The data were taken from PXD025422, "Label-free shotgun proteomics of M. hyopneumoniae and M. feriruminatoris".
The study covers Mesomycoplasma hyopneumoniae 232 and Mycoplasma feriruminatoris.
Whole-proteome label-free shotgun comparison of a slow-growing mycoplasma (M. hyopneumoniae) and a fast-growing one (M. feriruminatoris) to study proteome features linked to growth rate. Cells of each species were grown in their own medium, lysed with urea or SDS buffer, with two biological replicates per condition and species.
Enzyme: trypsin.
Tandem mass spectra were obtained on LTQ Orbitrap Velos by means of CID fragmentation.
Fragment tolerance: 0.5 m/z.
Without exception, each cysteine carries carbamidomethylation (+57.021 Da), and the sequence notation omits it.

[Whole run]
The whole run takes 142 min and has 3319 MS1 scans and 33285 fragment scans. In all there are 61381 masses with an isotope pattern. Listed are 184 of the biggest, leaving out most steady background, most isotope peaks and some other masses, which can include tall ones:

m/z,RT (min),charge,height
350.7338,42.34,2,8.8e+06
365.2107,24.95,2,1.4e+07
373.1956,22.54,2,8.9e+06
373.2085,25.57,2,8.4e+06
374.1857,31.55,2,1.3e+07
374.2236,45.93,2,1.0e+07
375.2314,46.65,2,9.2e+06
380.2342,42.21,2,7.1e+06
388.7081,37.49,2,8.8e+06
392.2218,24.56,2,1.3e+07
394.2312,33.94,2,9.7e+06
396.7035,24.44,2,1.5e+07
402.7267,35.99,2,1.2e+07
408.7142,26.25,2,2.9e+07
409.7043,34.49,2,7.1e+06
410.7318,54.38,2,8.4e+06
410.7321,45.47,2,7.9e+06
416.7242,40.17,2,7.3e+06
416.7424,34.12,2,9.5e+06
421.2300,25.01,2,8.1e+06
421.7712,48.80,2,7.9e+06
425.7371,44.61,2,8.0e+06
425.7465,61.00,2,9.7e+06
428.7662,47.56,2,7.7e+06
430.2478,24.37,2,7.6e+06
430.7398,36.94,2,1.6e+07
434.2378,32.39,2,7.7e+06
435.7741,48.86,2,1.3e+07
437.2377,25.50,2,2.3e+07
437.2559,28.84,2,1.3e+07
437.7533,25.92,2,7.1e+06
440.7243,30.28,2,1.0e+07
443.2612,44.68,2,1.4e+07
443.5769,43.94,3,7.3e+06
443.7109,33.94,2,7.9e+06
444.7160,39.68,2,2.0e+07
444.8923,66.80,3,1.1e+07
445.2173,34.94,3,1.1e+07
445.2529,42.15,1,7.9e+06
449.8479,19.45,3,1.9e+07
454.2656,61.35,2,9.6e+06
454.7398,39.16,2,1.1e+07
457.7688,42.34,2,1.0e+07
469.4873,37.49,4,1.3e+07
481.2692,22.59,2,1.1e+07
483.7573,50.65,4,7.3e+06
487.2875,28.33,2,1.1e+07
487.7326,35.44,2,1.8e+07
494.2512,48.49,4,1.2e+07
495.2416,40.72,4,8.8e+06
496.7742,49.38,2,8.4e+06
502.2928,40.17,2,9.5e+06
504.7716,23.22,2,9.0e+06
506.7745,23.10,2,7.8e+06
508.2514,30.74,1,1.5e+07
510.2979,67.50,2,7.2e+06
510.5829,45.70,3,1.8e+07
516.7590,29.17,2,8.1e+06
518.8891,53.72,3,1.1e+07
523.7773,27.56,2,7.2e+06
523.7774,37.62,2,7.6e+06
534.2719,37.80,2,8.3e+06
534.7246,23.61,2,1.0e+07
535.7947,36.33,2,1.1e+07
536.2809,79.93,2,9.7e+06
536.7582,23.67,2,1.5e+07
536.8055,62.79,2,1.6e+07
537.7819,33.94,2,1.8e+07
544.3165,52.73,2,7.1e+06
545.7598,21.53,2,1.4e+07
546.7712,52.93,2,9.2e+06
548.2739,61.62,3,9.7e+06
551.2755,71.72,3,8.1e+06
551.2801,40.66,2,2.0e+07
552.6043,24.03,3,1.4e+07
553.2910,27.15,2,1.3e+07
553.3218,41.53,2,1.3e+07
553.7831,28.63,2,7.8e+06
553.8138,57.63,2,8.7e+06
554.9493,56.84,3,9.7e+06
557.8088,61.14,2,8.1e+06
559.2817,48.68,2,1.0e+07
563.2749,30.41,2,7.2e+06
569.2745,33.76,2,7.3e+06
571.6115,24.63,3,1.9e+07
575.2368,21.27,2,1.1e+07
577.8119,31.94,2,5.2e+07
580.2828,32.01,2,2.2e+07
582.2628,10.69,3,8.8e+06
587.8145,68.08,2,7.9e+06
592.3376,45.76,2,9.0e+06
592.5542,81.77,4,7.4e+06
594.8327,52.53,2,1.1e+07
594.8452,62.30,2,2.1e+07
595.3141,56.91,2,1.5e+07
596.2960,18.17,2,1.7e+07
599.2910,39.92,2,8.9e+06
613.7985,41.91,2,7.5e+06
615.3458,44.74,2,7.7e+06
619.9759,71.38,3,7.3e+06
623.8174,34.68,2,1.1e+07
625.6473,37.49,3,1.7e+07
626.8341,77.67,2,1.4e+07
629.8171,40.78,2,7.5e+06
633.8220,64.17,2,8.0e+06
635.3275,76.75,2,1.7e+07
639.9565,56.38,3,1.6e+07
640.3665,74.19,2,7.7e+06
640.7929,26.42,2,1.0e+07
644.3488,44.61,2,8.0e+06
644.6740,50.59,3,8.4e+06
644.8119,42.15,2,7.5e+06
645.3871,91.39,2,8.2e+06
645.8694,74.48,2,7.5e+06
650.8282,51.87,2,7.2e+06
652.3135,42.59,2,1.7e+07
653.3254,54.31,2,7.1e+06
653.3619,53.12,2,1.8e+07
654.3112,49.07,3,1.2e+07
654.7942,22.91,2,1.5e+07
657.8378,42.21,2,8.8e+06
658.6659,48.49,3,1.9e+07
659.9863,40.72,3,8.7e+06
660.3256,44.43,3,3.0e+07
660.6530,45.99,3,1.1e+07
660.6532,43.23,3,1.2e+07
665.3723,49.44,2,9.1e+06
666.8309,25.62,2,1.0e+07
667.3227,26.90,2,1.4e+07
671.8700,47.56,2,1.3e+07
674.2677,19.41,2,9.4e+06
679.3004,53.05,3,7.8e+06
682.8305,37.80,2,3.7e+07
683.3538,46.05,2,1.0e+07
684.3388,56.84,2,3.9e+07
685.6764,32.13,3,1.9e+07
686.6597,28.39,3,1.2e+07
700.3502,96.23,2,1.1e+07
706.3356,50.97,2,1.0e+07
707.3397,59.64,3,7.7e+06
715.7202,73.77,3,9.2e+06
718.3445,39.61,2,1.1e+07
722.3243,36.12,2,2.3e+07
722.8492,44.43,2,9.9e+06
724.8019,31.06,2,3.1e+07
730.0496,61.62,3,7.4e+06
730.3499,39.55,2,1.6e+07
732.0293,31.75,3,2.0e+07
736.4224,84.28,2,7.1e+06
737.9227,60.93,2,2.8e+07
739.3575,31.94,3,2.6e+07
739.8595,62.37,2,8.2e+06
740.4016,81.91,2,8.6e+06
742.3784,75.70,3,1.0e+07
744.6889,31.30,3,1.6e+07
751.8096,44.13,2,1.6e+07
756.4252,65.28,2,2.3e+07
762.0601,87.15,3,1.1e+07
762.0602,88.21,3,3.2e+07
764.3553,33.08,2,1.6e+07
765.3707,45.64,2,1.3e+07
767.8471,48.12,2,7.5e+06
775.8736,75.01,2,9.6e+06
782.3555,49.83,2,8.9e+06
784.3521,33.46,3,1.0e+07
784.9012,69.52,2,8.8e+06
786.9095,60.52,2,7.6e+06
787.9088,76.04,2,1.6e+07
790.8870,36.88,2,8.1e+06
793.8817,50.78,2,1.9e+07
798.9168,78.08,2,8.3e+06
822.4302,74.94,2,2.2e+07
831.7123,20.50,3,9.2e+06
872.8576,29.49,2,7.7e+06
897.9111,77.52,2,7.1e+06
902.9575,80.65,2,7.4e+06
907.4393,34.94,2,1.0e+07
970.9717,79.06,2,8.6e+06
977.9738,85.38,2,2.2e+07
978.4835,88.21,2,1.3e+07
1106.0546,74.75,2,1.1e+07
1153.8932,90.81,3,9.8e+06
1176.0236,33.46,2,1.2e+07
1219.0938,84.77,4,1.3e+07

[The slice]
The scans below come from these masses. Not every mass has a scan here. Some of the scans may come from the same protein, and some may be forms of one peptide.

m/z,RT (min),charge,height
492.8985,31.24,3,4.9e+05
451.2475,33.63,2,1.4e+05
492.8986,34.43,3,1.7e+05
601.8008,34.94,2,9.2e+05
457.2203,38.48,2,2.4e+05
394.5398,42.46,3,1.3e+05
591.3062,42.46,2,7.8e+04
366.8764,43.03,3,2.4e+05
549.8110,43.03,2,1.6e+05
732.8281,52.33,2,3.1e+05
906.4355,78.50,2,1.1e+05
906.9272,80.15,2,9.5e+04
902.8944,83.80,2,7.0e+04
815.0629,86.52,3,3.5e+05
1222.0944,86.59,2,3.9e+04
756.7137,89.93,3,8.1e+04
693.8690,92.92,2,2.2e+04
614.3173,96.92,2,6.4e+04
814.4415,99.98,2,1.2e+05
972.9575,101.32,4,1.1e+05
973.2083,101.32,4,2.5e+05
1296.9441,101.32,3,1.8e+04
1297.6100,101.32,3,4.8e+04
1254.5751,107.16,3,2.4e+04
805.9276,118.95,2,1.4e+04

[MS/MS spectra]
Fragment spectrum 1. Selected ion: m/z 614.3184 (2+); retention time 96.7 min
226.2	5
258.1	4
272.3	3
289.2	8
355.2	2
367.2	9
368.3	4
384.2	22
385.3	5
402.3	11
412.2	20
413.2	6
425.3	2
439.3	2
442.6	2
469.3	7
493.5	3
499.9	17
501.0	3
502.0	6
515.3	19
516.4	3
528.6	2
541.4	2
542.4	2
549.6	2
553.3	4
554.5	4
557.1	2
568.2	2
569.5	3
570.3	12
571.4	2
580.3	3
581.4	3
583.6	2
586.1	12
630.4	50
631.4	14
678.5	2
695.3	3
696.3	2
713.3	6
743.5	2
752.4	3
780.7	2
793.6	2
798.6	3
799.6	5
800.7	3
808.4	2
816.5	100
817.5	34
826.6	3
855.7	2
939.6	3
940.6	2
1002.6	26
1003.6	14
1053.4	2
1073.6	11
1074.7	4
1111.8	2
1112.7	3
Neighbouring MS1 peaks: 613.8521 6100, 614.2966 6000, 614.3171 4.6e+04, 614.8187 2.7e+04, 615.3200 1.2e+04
Peptide call: GPAWWDLINR
How sure: 0.99
Protein: Membrane lipoprotein (mhp640, Q5ZZR7, Mesomycoplasma hyopneumoniae)
Assigned peaks: 226.2 b3, 272.3 y2-NH3, 289.2 y2, 384.2 a4 or y3-H2O, 402.3 y3, 412.2 b4, 413.2 b4 isotope, 515.3 y4, 516.4 y4 isotope, 570.3 a5, 580.3 b5-H2O, 586.1 y9++, 630.4 y5, 631.4 y5 isotope, 695.3 b6-H2O, 696.3 b6-H2O isotope, 713.3 b6, 808.4 b7-H2O, 816.5 y6, 817.5 y6 isotope, 826.6 b7, 939.6 b8, 940.6 b8 isotope, 1002.6 y7, 1003.6 y7 isotope, 1073.6 y8, 1074.7 y8 isotope

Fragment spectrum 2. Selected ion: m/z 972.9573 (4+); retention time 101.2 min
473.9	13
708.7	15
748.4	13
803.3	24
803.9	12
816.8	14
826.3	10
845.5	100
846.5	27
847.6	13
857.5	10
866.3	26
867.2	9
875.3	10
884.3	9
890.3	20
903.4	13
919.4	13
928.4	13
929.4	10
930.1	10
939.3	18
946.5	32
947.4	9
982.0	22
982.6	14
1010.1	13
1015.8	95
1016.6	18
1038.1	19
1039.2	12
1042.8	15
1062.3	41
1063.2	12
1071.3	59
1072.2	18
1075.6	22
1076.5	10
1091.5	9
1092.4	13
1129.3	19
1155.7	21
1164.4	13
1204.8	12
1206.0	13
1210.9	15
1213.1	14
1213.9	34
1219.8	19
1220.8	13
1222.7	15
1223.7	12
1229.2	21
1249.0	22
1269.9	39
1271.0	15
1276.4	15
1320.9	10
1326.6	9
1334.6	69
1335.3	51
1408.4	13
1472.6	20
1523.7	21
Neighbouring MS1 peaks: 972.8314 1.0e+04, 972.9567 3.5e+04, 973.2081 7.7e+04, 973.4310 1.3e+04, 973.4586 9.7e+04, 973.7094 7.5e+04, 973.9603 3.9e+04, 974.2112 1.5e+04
Peptide call: KIDGSTNFENLTIESVGNDFSRLEFETPNEDDQK
How sure: 0.90
Protein: Membrane lipoprotein (mhp640, Q5ZZR7, Mesomycoplasma hyopneumoniae)
Assigned peaks: 473.9 y8++, 748.4 y6, 845.5 y7, 846.5 y7 isotope, 857.5 y22+++, 875.3 b16++, 946.5 y8, 947.4 y8 isotope, 1015.8 b27+++, 1042.8 y17++, 1071.3 y18++, 1075.6 y9, 1076.5 y9 isotope, 1091.5 b20++, 1164.4 y20++, 1213.1 b22++, 1219.8 b11 or y21-H2O++, 1222.7 y10, 1223.7 y10 isotope, 1269.9 b23++, 1320.9 b12, 1334.6 b24++, 1335.3 y23++, 1472.6 b26++

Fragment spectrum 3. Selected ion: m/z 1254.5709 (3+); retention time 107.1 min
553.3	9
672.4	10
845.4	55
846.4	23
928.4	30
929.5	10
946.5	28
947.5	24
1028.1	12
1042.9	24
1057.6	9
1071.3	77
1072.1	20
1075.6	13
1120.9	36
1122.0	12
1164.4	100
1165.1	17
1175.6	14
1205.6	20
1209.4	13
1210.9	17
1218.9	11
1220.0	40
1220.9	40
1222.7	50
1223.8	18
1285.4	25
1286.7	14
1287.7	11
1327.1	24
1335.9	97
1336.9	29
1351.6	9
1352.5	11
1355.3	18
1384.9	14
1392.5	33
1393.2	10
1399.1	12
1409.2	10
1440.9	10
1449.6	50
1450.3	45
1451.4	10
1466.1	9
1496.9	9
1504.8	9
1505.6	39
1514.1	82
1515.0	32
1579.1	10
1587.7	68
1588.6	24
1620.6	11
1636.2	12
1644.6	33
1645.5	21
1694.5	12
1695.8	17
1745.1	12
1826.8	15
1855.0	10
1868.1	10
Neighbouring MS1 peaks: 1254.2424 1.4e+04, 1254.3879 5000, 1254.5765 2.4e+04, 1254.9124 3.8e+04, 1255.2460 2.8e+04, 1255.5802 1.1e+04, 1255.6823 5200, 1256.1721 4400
Compared with scan 2, this peptide measures about 127.11 Da lighter. The peaks in common include that scan's y7, y8, y9, y10, y17++ and y20++. Moved by the same mass, divided by the ion's charge: scan 2's b20++ to 1028.1 (b19++ here).
Peptide call: IDGSTNFENLTIESVGN(deam)DFSRLEFETPNEDDQK
How sure: 0.55
Alternative assignments: IDGSTNFENLTIESVGNDFSRLEFETPN(deam)EDDQK [0.05]
Protein: Membrane lipoprotein (mhp640, Q5ZZR7, Mesomycoplasma hyopneumoniae), if the peptide is right
Assigned peaks (first sequence): 845.4 y7, 928.4 y15++ or y8-H2O, 946.5 y8, 1028.1 b19++, 1042.9 y17++, 1071.3 y18++ or b20++, 1075.6 y9, 1120.9 y19++, 1164.4 y20++, 1175.6 b11-NH3, 1205.6 y10-NH3, 1222.7 y10, 1223.8 y10 isotope, 1285.4 y22++, 1351.6 y11, 1392.5 y24++, 1440.9 y25-H2O++, 1449.6 y25++, 1504.8 b14-NH3, 1514.1 y26++, 1587.7 y27++, 1644.6 y28++, 1855.0 y15

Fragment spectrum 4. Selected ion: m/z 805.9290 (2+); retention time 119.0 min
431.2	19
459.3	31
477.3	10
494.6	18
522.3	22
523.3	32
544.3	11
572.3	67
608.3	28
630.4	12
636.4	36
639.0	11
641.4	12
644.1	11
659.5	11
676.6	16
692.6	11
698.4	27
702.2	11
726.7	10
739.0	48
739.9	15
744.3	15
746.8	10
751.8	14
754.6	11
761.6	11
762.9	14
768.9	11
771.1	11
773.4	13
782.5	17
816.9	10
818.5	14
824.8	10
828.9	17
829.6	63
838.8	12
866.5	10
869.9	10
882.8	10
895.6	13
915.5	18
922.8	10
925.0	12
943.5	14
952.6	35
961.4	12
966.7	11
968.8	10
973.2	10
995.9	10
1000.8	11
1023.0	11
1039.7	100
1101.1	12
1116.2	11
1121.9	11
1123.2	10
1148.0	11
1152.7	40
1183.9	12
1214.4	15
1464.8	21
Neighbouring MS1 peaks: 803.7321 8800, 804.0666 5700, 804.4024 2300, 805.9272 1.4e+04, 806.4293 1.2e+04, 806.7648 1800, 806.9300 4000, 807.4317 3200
Peptide call: (pyro)-QLAYISGLPYFDIK
How sure: 0.99
Protein: Membrane lipoprotein (mhp640, Q5ZZR7, Mesomycoplasma hyopneumoniae)
Assigned peaks: 431.2 a4, 459.3 b4, 522.3 y4, 544.3 a5, 572.3 b5, 641.4 b6-H2O, 659.5 b6, 698.4 b7-H2O, 782.5 y6, 829.6 b8, 895.6 y7, 952.6 y8, 1039.7 y9, 1152.7 y10, 1464.8 b13

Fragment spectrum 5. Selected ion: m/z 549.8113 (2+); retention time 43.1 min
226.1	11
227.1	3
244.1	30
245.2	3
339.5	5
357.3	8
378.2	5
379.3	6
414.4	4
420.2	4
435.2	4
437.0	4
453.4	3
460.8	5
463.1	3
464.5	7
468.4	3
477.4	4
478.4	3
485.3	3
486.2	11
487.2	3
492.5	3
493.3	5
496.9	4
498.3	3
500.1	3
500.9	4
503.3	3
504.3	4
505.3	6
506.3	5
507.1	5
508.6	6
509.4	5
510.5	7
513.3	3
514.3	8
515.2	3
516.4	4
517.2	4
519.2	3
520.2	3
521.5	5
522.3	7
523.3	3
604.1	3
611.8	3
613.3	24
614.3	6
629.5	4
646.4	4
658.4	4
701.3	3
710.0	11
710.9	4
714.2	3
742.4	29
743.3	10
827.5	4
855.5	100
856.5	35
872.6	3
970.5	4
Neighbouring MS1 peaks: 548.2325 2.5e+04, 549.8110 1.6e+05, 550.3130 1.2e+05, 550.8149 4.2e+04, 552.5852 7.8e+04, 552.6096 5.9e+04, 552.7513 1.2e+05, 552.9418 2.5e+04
Peptide call: LLDRDEIPK
How sure: 0.99
Protein: Membrane lipoprotein (mhp640, Q5ZZR7, Mesomycoplasma hyopneumoniae)
Assigned peaks: 226.1 y2-H2O, 244.1 y2, 357.3 y3, 486.2 y4, 487.2 y4 isotope, 498.3 b4, 613.3 b5, 614.3 b5 isotope, 742.4 b6, 743.3 b6 isotope, 855.5 b7, 856.5 b7 isotope

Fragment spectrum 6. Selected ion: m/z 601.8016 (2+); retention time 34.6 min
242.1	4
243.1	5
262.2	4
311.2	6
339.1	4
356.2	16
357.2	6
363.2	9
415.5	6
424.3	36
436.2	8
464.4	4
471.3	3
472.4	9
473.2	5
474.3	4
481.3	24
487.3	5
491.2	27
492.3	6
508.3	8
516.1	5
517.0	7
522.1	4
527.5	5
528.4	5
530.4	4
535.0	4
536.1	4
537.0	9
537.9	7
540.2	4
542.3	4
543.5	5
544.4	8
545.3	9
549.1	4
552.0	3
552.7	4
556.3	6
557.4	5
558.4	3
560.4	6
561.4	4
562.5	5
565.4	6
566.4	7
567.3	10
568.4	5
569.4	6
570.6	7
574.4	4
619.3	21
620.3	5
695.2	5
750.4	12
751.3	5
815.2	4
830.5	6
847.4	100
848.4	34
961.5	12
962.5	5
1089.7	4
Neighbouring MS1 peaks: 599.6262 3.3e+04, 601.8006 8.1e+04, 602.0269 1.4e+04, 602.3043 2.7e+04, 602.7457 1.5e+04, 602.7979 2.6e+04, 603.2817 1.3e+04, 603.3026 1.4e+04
Peptide call: IGANPMQQTSR
How sure: 0.99
Protein: Membrane lipoprotein (mhp640, Q5ZZR7, Mesomycoplasma hyopneumoniae)
Assigned peaks: 242.1 b3, 262.2 y2, 339.1 b4-NH3, 356.2 b4, 357.2 b4 isotope, 363.2 y3, 424.3 y7++, 436.2 b5-NH3, 472.4 y8-H2O++, 481.3 y8++, 491.2 y4, 492.3 y4 isotope, 545.3 y10++, 556.3 a6, 566.4 b6-H2O, 567.3 b6-NH3, 619.3 y5, 620.3 y5 isotope, 750.4 y6, 751.3 y6 isotope, 830.5 y7-NH3, 847.4 y7, 848.4 y7 isotope, 961.5 y8, 962.5 y8 isotope

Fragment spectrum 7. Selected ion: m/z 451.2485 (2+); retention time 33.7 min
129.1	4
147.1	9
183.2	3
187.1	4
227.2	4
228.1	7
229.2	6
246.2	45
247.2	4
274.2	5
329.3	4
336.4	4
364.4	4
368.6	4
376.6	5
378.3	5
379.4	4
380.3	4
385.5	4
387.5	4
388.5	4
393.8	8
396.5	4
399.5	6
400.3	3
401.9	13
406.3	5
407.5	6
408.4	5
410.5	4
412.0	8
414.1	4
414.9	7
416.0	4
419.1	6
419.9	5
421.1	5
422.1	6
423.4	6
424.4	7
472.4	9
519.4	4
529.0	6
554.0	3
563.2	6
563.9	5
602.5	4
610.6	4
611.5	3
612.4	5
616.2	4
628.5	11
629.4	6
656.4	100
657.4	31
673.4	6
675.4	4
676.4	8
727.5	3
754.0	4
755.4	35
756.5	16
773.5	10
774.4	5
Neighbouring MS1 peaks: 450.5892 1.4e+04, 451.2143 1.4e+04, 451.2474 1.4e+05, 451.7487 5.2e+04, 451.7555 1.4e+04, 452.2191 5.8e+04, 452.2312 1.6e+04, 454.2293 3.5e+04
Peptide call: SWRPEVK
How sure: 0.65
Protein: Membrane lipoprotein (mhp640, Q5ZZR7, Mesomycoplasma hyopneumoniae), if the peptide is right
Assigned peaks: 129.1 y1-H2O, 147.1 y1, 246.2 y2 or a2, 274.2 b2, 472.4 y4, 628.5 y5, 629.4 y5 isotope, 656.4 b5, 657.4 b5 isotope, 755.4 b6, 756.5 b6 isotope

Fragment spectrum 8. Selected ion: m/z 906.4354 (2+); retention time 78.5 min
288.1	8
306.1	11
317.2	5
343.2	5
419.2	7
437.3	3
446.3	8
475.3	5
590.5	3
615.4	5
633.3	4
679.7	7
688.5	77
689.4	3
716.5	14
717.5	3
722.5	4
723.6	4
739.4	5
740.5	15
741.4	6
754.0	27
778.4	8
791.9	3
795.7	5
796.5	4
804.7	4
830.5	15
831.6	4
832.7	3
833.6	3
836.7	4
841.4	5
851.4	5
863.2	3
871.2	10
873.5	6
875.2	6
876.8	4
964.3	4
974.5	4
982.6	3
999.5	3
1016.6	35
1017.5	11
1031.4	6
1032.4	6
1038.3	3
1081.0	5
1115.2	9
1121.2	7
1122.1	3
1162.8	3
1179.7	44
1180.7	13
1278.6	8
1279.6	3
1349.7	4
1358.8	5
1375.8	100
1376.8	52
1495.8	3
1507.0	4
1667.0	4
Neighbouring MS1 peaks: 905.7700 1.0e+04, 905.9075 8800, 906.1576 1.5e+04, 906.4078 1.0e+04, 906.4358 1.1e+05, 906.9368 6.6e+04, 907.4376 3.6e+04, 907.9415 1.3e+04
Peptide call: GFTMPVYDANGNVEGLK
How sure: 0.99
Protein: Membrane lipoprotein (mhp640, Q5ZZR7, Mesomycoplasma hyopneumoniae)
Assigned peaks: 288.1 b3-H2O, 306.1 b3, 317.2 y3, 419.2 b4-H2O, 437.3 b4, 446.3 y4, 590.5 y11++, 615.4 b6-H2O, 633.3 b6, 688.5 y13++, 716.5 y7, 717.5 y7 isotope, 754.0 y14++, 778.4 b7-H2O, 830.5 y8, 831.6 y8 isotope, 982.6 b9, 999.5 y10-NH3, 1016.6 y10, 1017.5 y10 isotope, 1179.7 y11, 1180.7 y11 isotope, 1278.6 y12, 1279.6 y12 isotope, 1349.7 b13-NH3, 1358.8 y13-NH3, 1375.8 y13, 1376.8 y13 isotope, 1495.8 b14

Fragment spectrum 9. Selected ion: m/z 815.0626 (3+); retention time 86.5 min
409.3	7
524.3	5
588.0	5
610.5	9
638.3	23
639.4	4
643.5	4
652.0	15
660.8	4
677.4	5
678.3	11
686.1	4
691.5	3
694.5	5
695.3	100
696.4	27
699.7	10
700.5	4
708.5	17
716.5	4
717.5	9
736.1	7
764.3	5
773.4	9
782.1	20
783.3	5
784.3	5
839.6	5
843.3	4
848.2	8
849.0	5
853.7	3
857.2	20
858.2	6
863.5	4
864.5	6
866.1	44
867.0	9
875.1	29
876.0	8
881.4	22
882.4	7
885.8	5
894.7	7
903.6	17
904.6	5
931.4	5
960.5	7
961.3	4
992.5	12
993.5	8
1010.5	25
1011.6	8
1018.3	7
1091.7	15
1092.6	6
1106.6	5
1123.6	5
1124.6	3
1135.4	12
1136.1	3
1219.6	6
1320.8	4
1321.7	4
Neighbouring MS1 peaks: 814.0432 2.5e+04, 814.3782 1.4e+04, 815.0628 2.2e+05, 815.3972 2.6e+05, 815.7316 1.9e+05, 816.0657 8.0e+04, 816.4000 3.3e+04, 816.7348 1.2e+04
Peptide call: KIDGSTNFENLTIESVGNDFSR
How sure: 0.99
Protein: Membrane lipoprotein (mhp640, Q5ZZR7, Mesomycoplasma hyopneumoniae)
Assigned peaks: 409.3 y3, 524.3 y4, 610.5 b11++, 638.3 y5, 639.4 y5 isotope, 652.0 b12-H2O++, 678.3 y6-NH3, 695.3 y6, 696.4 y6 isotope, 708.5 b13-H2O++, 716.5 b7, 717.5 b13++ or y13-H2O++, 773.4 b14-NH3++ or b14-H2O++, 782.1 b14++ or y14-H2O++, 866.1 b16-H2O++, 875.1 b16++, 881.4 y8, 882.4 y8 isotope, 903.6 b17++, 960.5 b18++, 992.5 b9, 1010.5 y9, 1011.6 y9 isotope, 1091.7 b20++, 1123.6 y10, 1124.6 y10 isotope, 1135.4 b21++, 1219.6 b11

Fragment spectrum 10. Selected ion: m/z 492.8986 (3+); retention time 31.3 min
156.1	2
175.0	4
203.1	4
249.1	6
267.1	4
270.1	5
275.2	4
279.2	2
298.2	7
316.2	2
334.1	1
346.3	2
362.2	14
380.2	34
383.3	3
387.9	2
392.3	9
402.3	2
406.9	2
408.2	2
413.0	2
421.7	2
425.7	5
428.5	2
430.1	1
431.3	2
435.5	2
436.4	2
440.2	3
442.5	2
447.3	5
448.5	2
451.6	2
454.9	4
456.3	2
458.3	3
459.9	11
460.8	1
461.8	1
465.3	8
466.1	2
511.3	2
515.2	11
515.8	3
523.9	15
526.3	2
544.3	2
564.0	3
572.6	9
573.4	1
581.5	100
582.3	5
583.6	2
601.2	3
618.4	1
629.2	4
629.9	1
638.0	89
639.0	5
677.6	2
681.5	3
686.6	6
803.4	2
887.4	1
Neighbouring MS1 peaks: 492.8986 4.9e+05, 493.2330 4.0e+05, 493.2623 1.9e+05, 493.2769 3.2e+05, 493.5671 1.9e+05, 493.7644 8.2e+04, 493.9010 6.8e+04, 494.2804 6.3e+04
Peptide call: DSLDQN(deam)GQDLDKK
How sure: 0.98
Protein: Membrane lipoprotein (mhp640, Q5ZZR7, Mesomycoplasma hyopneumoniae)
Assigned peaks: 175.0 a2, 203.1 b2, 275.2 y2, 298.2 b3-H2O, 402.3 y7++, 431.3 b4, 459.9 y8++, 515.2 y9-H2O++ or y9-NH3++, 523.9 y9++, 544.3 b10++, 572.6 y10-H2O++, 581.5 y10++, 638.0 y11++, 681.5 y12++, 803.4 y7

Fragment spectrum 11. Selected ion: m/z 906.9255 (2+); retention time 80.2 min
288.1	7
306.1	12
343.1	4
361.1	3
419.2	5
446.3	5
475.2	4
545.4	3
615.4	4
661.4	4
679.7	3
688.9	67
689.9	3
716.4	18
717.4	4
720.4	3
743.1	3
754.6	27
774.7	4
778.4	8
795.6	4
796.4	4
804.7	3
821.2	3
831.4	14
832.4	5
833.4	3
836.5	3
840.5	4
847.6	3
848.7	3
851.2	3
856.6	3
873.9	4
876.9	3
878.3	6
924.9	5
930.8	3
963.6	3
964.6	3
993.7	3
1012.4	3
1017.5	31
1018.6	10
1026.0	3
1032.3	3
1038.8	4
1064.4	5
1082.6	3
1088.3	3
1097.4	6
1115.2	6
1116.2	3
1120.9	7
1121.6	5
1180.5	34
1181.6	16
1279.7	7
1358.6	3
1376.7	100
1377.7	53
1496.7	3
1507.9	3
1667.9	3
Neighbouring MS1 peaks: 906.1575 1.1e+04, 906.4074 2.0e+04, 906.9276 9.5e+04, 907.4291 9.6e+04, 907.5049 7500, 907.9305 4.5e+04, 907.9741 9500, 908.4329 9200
Compared with scan 8, this peptide measures about 0.98 Da heavier. Shared peaks include scan 8's b3, y4, y7 and y13++.
Peptide call: GFTMPVYDAN(deam)GNVEGLK
How sure: 0.98
Protein: Membrane lipoprotein (mhp640, Q5ZZR7, Mesomycoplasma hyopneumoniae)
Assigned peaks: 288.1 b3-H2O, 306.1 b3, 419.2 b4-H2O, 446.3 y4, 545.4 y5, 615.4 b6-H2O, 688.9 y13++, 716.4 y7, 717.4 y7 isotope, 754.6 y14++, 778.4 b7-H2O, 796.4 b7, 831.4 y8, 832.4 y8 isotope, 1017.5 y10, 1018.6 y10 isotope, 1097.4 b10, 1180.5 y11, 1181.6 y11 isotope, 1279.7 y12, 1358.6 y13-H2O, 1376.7 y13, 1377.7 y13 isotope, 1496.7 b14

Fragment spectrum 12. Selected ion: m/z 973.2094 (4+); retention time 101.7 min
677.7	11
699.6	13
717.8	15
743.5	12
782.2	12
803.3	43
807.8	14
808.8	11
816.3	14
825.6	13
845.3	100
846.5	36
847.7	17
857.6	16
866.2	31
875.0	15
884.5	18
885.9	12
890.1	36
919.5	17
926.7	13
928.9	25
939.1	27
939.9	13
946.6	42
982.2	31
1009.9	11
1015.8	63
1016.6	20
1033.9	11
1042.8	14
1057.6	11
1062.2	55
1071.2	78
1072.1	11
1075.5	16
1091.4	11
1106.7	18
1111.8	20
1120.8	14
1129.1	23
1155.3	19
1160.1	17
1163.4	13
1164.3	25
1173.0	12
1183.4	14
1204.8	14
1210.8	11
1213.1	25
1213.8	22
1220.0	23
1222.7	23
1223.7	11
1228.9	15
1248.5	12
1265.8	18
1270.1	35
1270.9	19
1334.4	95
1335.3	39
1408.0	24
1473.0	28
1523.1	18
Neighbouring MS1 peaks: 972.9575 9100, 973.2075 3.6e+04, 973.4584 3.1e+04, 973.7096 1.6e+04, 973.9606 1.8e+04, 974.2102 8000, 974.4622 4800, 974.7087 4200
Peptide call: KIDGSTNFENLTIESVGNDFSRLEFETPNEDDQK selected as M+1
How sure: 0.80
Alternative assignments: KIDGSTNFENLTIESVGN(deam)DFSRLEFETPNEDDQK [0.15]
Protein: Membrane lipoprotein (mhp640, Q5ZZR7, Mesomycoplasma hyopneumoniae)
Assigned peaks (first sequence): 717.8 b13++, 782.2 b14++, 825.6 b15++, 845.3 y7, 890.1 b24+++, 946.6 y8, 982.2 b26+++, 1015.8 b27+++, 1042.8 y17++, 1057.6 y9-H2O, 1071.2 y18++, 1075.5 y9, 1106.7 b10, 1120.8 y19++, 1164.3 y20++, 1213.1 b22++, 1222.7 y10, 1223.7 y10 isotope, 1228.9 y21++, 1270.1 b23++, 1334.4 b24++, 1408.0 b25++, 1523.1 b27++

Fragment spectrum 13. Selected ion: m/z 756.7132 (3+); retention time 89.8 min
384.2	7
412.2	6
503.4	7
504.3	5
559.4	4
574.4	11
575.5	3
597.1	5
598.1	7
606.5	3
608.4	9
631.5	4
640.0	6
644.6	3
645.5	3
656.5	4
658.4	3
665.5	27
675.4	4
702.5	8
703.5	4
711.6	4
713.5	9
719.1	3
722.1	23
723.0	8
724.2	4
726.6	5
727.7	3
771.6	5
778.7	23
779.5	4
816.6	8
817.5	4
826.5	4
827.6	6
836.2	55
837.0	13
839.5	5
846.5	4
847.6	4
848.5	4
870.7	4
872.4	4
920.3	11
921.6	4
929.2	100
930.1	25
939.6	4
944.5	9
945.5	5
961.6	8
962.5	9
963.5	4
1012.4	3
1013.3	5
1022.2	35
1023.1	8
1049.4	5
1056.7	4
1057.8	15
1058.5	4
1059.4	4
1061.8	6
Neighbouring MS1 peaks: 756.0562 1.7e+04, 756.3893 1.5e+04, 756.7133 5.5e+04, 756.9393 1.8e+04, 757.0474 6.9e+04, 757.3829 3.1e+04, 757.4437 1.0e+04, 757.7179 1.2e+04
Compared with scan 1, the neutral mass is about 1040.50 Da heavier. The peaks in common include scan 1's b4, b6, b7 and b8.
Peptide call: GPAWWDLINRNENQASGLAR
How sure: 0.99
Protein: Membrane lipoprotein (mhp640, Q5ZZR7, Mesomycoplasma hyopneumoniae)
Assigned peaks: 412.2 b4, 503.4 y5, 574.4 y6, 575.5 y6 isotope, 608.4 y11++, 665.5 y12++, 702.5 y7, 703.5 y7 isotope, 713.5 b6, 722.1 y13++, 778.7 y14++, 816.6 y8, 817.5 y8 isotope, 826.5 b7, 836.2 y15++, 929.2 y16++, 939.6 b8, 1022.2 y17++, 1057.8 y18++

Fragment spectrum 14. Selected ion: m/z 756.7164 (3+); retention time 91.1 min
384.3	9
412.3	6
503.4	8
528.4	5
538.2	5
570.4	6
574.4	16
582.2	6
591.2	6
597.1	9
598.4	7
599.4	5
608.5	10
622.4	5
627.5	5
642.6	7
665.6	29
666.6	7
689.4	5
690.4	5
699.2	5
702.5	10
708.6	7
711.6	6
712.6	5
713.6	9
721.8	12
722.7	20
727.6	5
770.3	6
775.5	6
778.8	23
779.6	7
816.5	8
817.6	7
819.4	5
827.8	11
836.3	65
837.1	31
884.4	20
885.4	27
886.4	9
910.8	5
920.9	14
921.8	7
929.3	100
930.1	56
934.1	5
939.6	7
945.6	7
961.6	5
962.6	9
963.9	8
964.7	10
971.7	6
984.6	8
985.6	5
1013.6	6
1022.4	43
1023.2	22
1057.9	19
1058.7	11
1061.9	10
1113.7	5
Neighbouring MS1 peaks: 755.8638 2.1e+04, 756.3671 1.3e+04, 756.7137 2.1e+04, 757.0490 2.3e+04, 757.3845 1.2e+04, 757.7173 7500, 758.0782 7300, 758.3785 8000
Same precursor as scan 13. Shared peaks include that scan's y11++, y12++, y13++, y14++, y15++, y16++, y17++ and y18++.
Peptide call: GPAWWDLINRNENQASGLAR
How sure: 0.99
Protein: Membrane lipoprotein (mhp640, Q5ZZR7, Mesomycoplasma hyopneumoniae)
Assigned peaks: 412.3 b4, 503.4 y5, 574.4 y6, 598.4 b5, 608.5 y11++, 665.6 y12++, 702.5 y7, 721.8 y13++, 778.8 y14++, 816.5 y8, 836.3 y15++, 929.3 y16++, 939.6 b8, 945.6 y9, 1022.4 y17++, 1057.9 y18++

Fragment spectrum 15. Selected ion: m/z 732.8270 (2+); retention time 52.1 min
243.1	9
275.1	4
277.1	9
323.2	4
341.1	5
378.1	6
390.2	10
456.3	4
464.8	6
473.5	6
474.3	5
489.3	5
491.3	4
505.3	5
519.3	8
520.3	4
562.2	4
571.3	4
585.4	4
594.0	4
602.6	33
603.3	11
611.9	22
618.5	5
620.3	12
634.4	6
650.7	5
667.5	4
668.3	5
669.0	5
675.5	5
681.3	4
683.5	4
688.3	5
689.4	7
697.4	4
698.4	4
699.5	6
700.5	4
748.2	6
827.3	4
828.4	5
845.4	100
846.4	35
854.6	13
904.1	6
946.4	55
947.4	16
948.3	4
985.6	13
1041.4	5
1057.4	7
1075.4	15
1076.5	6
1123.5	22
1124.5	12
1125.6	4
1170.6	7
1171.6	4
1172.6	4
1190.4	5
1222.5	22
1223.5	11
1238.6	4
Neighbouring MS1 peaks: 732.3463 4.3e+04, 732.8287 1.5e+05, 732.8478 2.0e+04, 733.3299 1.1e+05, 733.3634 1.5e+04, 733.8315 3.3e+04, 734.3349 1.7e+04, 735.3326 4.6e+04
Compared with scan 2, the neutral mass is about 2424.16 Da lighter. The peaks in common include scan 2's y6, y7, y8 and y10.
Peptide call: LEFETPNEDDQK
How sure: 0.99
Protein: Membrane lipoprotein (mhp640, Q5ZZR7, Mesomycoplasma hyopneumoniae)
Assigned peaks: 243.1 b2, 275.1 y2, 390.2 y3 or b3, 491.3 a4, 505.3 y4, 519.3 b4, 611.9 y10++, 620.3 b5, 634.4 y5, 748.2 y6, 827.3 y7-H2O, 828.4 y7-NH3, 845.4 y7, 846.4 y7 isotope, 946.4 y8, 947.4 y8 isotope, 1075.4 y9 or b9, 1190.4 b10, 1222.5 y10, 1223.5 y10 isotope

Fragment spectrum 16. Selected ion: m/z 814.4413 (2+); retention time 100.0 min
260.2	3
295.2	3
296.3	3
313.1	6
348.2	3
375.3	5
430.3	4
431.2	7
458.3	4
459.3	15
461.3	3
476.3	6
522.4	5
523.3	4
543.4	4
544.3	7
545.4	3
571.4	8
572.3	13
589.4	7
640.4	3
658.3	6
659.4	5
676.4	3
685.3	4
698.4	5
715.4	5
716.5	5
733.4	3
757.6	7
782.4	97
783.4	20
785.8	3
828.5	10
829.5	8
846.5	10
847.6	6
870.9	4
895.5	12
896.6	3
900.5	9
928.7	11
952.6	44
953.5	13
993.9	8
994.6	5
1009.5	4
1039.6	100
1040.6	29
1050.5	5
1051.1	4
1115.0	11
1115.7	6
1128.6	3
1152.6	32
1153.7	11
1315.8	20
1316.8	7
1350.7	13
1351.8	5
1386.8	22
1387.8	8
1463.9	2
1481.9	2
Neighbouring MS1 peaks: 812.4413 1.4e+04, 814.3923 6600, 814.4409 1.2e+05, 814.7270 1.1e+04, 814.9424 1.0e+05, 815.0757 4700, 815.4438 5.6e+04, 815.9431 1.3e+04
Against scan 4, the neutral mass is about 17.02 Da heavier. The peaks in common include that scan's y4, y6, y7, y8, y9 and y10. Moved by the same mass: scan 4's b4 to 476.3, b5 to 589.4, b6 to 676.4, b8 to 846.5.
Peptide call: QLAYISGLPYFDIK
How sure: 0.99
Protein: Membrane lipoprotein (mhp640, Q5ZZR7, Mesomycoplasma hyopneumoniae)
Assigned peaks: 260.2 y2, 295.2 b3-H2O, 313.1 b3, 375.3 y3, 458.3 b4-H2O, 459.3 b4-NH3, 476.3 b4, 522.4 y4, 571.4 b5-H2O, 572.3 b5-NH3, 589.4 b5, 676.4 b6, 715.4 b7-H2O, 733.4 b7, 782.4 y6, 783.4 y6 isotope, 828.5 b8-H2O, 846.5 b8, 847.6 b8 isotope, 895.5 y7, 896.6 y7 isotope, 952.6 y8, 953.5 y8 isotope, 1039.6 y9, 1040.6 y9 isotope, 1152.6 y10, 1153.7 y10 isotope, 1315.8 y11, 1316.8 y11 isotope, 1350.7 b12-H2O, 1386.8 y12, 1387.8 y12 isotope, 1463.9 b13-H2O

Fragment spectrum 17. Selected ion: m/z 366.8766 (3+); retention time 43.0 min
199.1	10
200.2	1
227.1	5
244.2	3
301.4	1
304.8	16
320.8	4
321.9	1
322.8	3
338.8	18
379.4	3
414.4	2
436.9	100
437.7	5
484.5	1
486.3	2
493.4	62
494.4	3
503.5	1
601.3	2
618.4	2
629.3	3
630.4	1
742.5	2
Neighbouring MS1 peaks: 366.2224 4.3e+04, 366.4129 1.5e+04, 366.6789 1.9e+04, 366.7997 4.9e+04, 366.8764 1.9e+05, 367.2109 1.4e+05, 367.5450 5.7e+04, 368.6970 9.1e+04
The same neutral mass as scan 5, in a different charge state and at about the same time. The peaks in common include scan 5's b6, y2 and y4.
Peptide call: LLDRDEIPK
How sure: 0.99
Protein: Membrane lipoprotein (mhp640, Q5ZZR7, Mesomycoplasma hyopneumoniae)
Assigned peaks: 199.1 a2, 244.2 y2, 379.4 y6++, 436.9 y7++, 486.3 y4, 493.4 y8++, 601.3 y5, 742.5 b6

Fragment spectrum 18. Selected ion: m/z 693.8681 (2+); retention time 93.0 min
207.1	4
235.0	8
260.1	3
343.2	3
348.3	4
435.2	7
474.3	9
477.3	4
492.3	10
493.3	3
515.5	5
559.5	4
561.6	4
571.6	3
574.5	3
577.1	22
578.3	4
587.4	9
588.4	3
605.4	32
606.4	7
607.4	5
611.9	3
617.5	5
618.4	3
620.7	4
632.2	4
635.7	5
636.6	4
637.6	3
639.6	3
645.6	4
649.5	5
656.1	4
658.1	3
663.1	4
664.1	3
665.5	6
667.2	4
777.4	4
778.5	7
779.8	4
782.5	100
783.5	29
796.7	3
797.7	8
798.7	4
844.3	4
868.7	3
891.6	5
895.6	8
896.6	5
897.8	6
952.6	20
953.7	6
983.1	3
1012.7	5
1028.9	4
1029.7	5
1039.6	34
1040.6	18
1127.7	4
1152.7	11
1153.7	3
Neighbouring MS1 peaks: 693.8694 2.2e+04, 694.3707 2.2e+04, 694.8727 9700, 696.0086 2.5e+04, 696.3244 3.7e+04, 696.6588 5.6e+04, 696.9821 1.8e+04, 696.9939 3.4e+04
Relative to scan 16, the neutral mass is about 241.15 Da lighter. Shared peaks include that scan's y2, y6, y7, y8, y9 and y10. Shifted by that mass: that scan's b5 to 348.3 (b3 here), b6 to 435.2 (b4 here), b7 to 492.3 (b5 here), b8 to 605.4 (b6 here).
Peptide call: AYISGLPYFDIK
How sure: 0.99
Protein: Membrane lipoprotein (mhp640, Q5ZZR7, Mesomycoplasma hyopneumoniae)
Assigned peaks: 207.1 a2, 260.1 y2, 348.3 b3, 435.2 b4, 474.3 b5-H2O, 492.3 b5, 493.3 b5 isotope, 577.1 y10++, 587.4 b6-H2O, 588.4 b6-H2O isotope, 605.4 b6, 606.4 b6 isotope, 782.5 y6, 783.5 y6 isotope, 895.6 y7, 896.6 y7 isotope, 952.6 y8, 953.7 y8 isotope, 1039.6 y9, 1040.6 y9 isotope, 1127.7 b10, 1152.7 y10, 1153.7 y10 isotope

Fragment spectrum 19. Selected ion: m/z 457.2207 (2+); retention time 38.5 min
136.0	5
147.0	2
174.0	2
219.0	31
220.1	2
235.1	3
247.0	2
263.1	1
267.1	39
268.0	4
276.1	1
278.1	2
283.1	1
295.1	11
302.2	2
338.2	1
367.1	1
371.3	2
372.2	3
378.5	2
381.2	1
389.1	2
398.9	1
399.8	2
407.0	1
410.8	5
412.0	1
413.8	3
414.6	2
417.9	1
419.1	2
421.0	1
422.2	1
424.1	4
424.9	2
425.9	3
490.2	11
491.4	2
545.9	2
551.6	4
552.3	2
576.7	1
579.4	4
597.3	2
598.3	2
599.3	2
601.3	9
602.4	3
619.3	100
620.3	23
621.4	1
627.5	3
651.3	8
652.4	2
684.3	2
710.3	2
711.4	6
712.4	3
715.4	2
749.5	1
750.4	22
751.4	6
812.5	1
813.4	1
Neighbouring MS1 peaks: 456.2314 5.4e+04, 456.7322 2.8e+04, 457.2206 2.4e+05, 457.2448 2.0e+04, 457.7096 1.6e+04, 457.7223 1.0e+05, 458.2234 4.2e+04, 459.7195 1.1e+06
Peptide call: YMETLEK
How sure: 0.99
Protein: Membrane lipoprotein (mhp640, Q5ZZR7, Mesomycoplasma hyopneumoniae)
Assigned peaks: 147.0 y1, 267.1 a2, 295.1 b2, 372.2 y3-NH3, 424.1 b3, 424.9 b3 isotope, 490.2 y4, 491.4 y4 isotope, 601.3 y5-H2O, 619.3 y5, 620.3 y5 isotope, 750.4 y6, 751.4 y6 isotope

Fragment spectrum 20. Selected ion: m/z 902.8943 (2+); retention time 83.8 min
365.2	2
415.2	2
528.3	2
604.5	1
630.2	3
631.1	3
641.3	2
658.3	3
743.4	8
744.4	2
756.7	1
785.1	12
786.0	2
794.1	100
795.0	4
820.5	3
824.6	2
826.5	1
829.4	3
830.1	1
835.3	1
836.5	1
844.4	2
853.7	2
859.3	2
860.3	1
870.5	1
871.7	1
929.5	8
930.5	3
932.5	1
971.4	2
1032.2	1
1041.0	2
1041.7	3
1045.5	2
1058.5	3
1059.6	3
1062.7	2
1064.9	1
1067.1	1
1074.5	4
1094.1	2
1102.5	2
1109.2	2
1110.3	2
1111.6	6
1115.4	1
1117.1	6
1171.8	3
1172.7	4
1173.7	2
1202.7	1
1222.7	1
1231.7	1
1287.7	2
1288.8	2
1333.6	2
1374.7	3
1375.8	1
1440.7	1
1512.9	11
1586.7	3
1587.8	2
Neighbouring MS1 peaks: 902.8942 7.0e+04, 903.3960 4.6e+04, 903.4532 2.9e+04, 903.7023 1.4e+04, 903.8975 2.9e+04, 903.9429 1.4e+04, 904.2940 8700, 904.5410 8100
Peptide call: FAPDSDNEWSQYFAK
How sure: 0.99
Protein: Membrane lipoprotein (mhp640, Q5ZZR7, Mesomycoplasma hyopneumoniae)
Assigned peaks: 365.2 y3, 528.3 y4, 743.4 y6, 744.4 y6 isotope, 785.1 y13-H2O++, 794.1 y13++, 820.5 y14-H2O++, 829.4 y14++, 859.3 b8-NH3, 860.3 b8-NH3 isotope, 929.5 y7, 930.5 y7 isotope, 1058.5 y8, 1059.6 y8 isotope, 1062.7 b9, 1172.7 y9, 1173.7 y9 isotope, 1374.7 y11, 1375.8 y11 isotope, 1586.7 y13

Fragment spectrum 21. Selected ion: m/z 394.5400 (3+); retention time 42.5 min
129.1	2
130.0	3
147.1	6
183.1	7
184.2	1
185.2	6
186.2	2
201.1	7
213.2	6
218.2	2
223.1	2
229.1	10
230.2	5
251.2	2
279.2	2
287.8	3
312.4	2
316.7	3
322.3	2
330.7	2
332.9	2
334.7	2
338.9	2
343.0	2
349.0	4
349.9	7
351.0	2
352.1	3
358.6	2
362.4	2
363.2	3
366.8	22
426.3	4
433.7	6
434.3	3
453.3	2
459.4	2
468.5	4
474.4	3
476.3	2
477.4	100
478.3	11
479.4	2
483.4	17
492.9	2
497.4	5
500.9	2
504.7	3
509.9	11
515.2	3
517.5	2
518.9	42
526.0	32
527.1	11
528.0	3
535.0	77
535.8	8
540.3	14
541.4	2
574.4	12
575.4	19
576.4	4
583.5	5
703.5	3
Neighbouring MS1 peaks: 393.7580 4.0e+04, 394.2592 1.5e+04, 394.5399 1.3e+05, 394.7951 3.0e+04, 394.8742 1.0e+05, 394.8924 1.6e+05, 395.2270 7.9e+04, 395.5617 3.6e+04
Peptide call: LDSYEDALKK
How sure: 0.99
Protein: Membrane lipoprotein (mhp640, Q5ZZR7, Mesomycoplasma hyopneumoniae)
Assigned peaks: 147.1 y1, 201.1 a2, 229.1 b2, 287.8 y5++, 477.4 y8++, 526.0 y9-H2O++, 535.0 y9++, 574.4 y5

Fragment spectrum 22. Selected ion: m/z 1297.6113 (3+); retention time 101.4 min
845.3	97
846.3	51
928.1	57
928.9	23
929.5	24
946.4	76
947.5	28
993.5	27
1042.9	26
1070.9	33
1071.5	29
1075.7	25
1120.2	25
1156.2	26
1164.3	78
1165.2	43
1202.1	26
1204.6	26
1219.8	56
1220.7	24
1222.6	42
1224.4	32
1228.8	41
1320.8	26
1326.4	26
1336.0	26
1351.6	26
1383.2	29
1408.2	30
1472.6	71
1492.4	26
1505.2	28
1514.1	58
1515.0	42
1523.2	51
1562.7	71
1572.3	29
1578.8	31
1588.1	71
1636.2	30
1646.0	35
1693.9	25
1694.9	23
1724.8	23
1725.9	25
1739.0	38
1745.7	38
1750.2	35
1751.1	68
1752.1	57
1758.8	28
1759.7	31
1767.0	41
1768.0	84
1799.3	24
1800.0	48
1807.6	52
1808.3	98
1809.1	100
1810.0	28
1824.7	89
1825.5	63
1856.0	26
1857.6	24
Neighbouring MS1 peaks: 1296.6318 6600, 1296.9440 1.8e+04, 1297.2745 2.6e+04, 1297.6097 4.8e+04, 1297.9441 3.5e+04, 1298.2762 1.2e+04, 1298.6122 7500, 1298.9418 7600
Peptide call: KIDGSTNFENLTIESVGN(deam)DFSRLEFETPNEDDQK selected as M+1
How sure: 0.70
Alternative assignments: KIDGSTNFEN(deam)LTIESVGNDFSRLEFETPNEDDQK selected as M+1 [0.10]; KIDGSTN(deam)FENLTIESVGNDFSRLEFETPNEDDQK selected as M+1 [0.05]; KIDGSTNFENLTIESVGNDFSRLEFETPNEDDQK selected as M+2 [0.05]
Protein: Membrane lipoprotein (mhp640, Q5ZZR7, Mesomycoplasma hyopneumoniae)
Assigned peaks (first sequence): 845.3 y7, 846.3 y7 isotope, 928.1 y15++, 946.4 y8, 947.5 y8 isotope, 1071.5 y18++, 1075.7 y9, 1204.6 y10-H2O or b22-H2O++, 1222.6 y10, 1228.8 y21++, 1320.8 b12, 1336.0 y23++, 1351.6 y11, 1408.2 b25++, 1472.6 b26++, 1505.2 y26-H2O++, 1514.1 y26++, 1523.2 b27++, 1562.7 b14, 1588.1 y27++, 1739.0 y30++, 1751.1 b31++, 1799.3 b32-H2O++, 1808.3 b32++, 1824.7 y32++

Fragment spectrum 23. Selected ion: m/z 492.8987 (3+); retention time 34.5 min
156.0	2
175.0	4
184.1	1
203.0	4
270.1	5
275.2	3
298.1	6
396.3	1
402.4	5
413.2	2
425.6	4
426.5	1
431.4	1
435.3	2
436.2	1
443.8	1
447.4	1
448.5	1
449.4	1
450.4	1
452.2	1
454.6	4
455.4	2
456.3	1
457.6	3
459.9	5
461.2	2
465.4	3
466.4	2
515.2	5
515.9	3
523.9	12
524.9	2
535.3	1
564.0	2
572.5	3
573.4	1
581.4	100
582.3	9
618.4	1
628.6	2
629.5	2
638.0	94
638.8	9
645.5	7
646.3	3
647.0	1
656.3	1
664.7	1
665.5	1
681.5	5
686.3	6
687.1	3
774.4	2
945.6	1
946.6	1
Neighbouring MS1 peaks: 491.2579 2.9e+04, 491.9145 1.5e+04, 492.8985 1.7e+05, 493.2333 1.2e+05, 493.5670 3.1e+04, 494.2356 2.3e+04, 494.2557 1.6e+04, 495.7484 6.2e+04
Same precursor as scan 10, but 3 min later. The peaks in common include scan 10's b2, y2, y7++, y8++, y9++, y10++, y11++ and y12++.
Peptide call: DSLDQN(deam)GQDLDKK
How sure: 0.95
Protein: Membrane lipoprotein (mhp640, Q5ZZR7, Mesomycoplasma hyopneumoniae)
Assigned peaks: 175.0 a2, 203.0 b2, 275.2 y2, 298.1 b3-H2O, 402.4 y7++, 459.9 y8++, 523.9 y9++, 581.4 y10++, 638.0 y11++, 681.5 y12++

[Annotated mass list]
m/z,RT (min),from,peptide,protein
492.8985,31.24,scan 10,DSLDQN(deam)GQDLDKK,mhp640
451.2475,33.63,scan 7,SWRPEVK (uncertain),"mhp640, if the peptide is right"
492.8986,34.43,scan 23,DSLDQN(deam)GQDLDKK,mhp640
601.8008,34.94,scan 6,IGANPMQQTSR,mhp640
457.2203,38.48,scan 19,YMETLEK,mhp640
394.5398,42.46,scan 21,LDSYEDALKK,mhp640
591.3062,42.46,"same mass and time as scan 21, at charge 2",LDSYEDALKK,mhp640
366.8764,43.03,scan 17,LLDRDEIPK,mhp640
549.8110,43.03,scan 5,LLDRDEIPK,mhp640
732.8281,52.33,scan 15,LEFETPNEDDQK,mhp640
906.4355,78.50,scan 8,GFTMPVYDANGNVEGLK,mhp640
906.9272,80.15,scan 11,GFTMPVYDAN(deam)GNVEGLK,mhp640
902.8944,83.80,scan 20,FAPDSDNEWSQYFAK,mhp640
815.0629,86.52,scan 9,KIDGSTNFENLTIESVGNDFSR,mhp640
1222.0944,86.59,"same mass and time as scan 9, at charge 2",KIDGSTNFENLTIESVGNDFSR,mhp640
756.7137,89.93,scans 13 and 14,GPAWWDLINRNENQASGLAR,mhp640
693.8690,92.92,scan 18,AYISGLPYFDIK,mhp640
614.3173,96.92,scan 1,GPAWWDLINR,mhp640
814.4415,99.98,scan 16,QLAYISGLPYFDIK,mhp640
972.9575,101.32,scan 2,KIDGSTNFENLTIESVGNDFSRLEFETPNEDDQK,mhp640
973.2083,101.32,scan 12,KIDGSTNFENLTIESVGNDFSRLEFETPNEDDQK selected as M+1 (uncertain),mhp640
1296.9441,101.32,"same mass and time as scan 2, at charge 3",KIDGSTNFENLTIESVGNDFSRLEFETPNEDDQK,mhp640
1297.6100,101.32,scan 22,KIDGSTNFENLTIESVGN(deam)DFSRLEFETPNEDDQK selected as M+1 (uncertain),mhp640
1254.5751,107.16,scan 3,IDGSTNFENLTIESVGN(deam)DFSRLEFETPNEDDQK (uncertain),"mhp640, if the peptide is right"
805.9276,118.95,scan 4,(pyro)-QLAYISGLPYFDIK,mhp640

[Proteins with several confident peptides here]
- Scans 1, 2, 4, 5, 6, 8, 9, 10, 11, 12, 13, 14, 15, 16, 17, 18, 19, 20, 21, 22 and 23: 14 peptides of Membrane lipoprotein (mhp640, Q5ZZR7, Mesomycoplasma hyopneumoniae). These scans cover residues 41-53, 81-114, 180-194, 207-227, 252-307 and 349-359 of its 822 residues. Scans 3 and 7 may belong here too.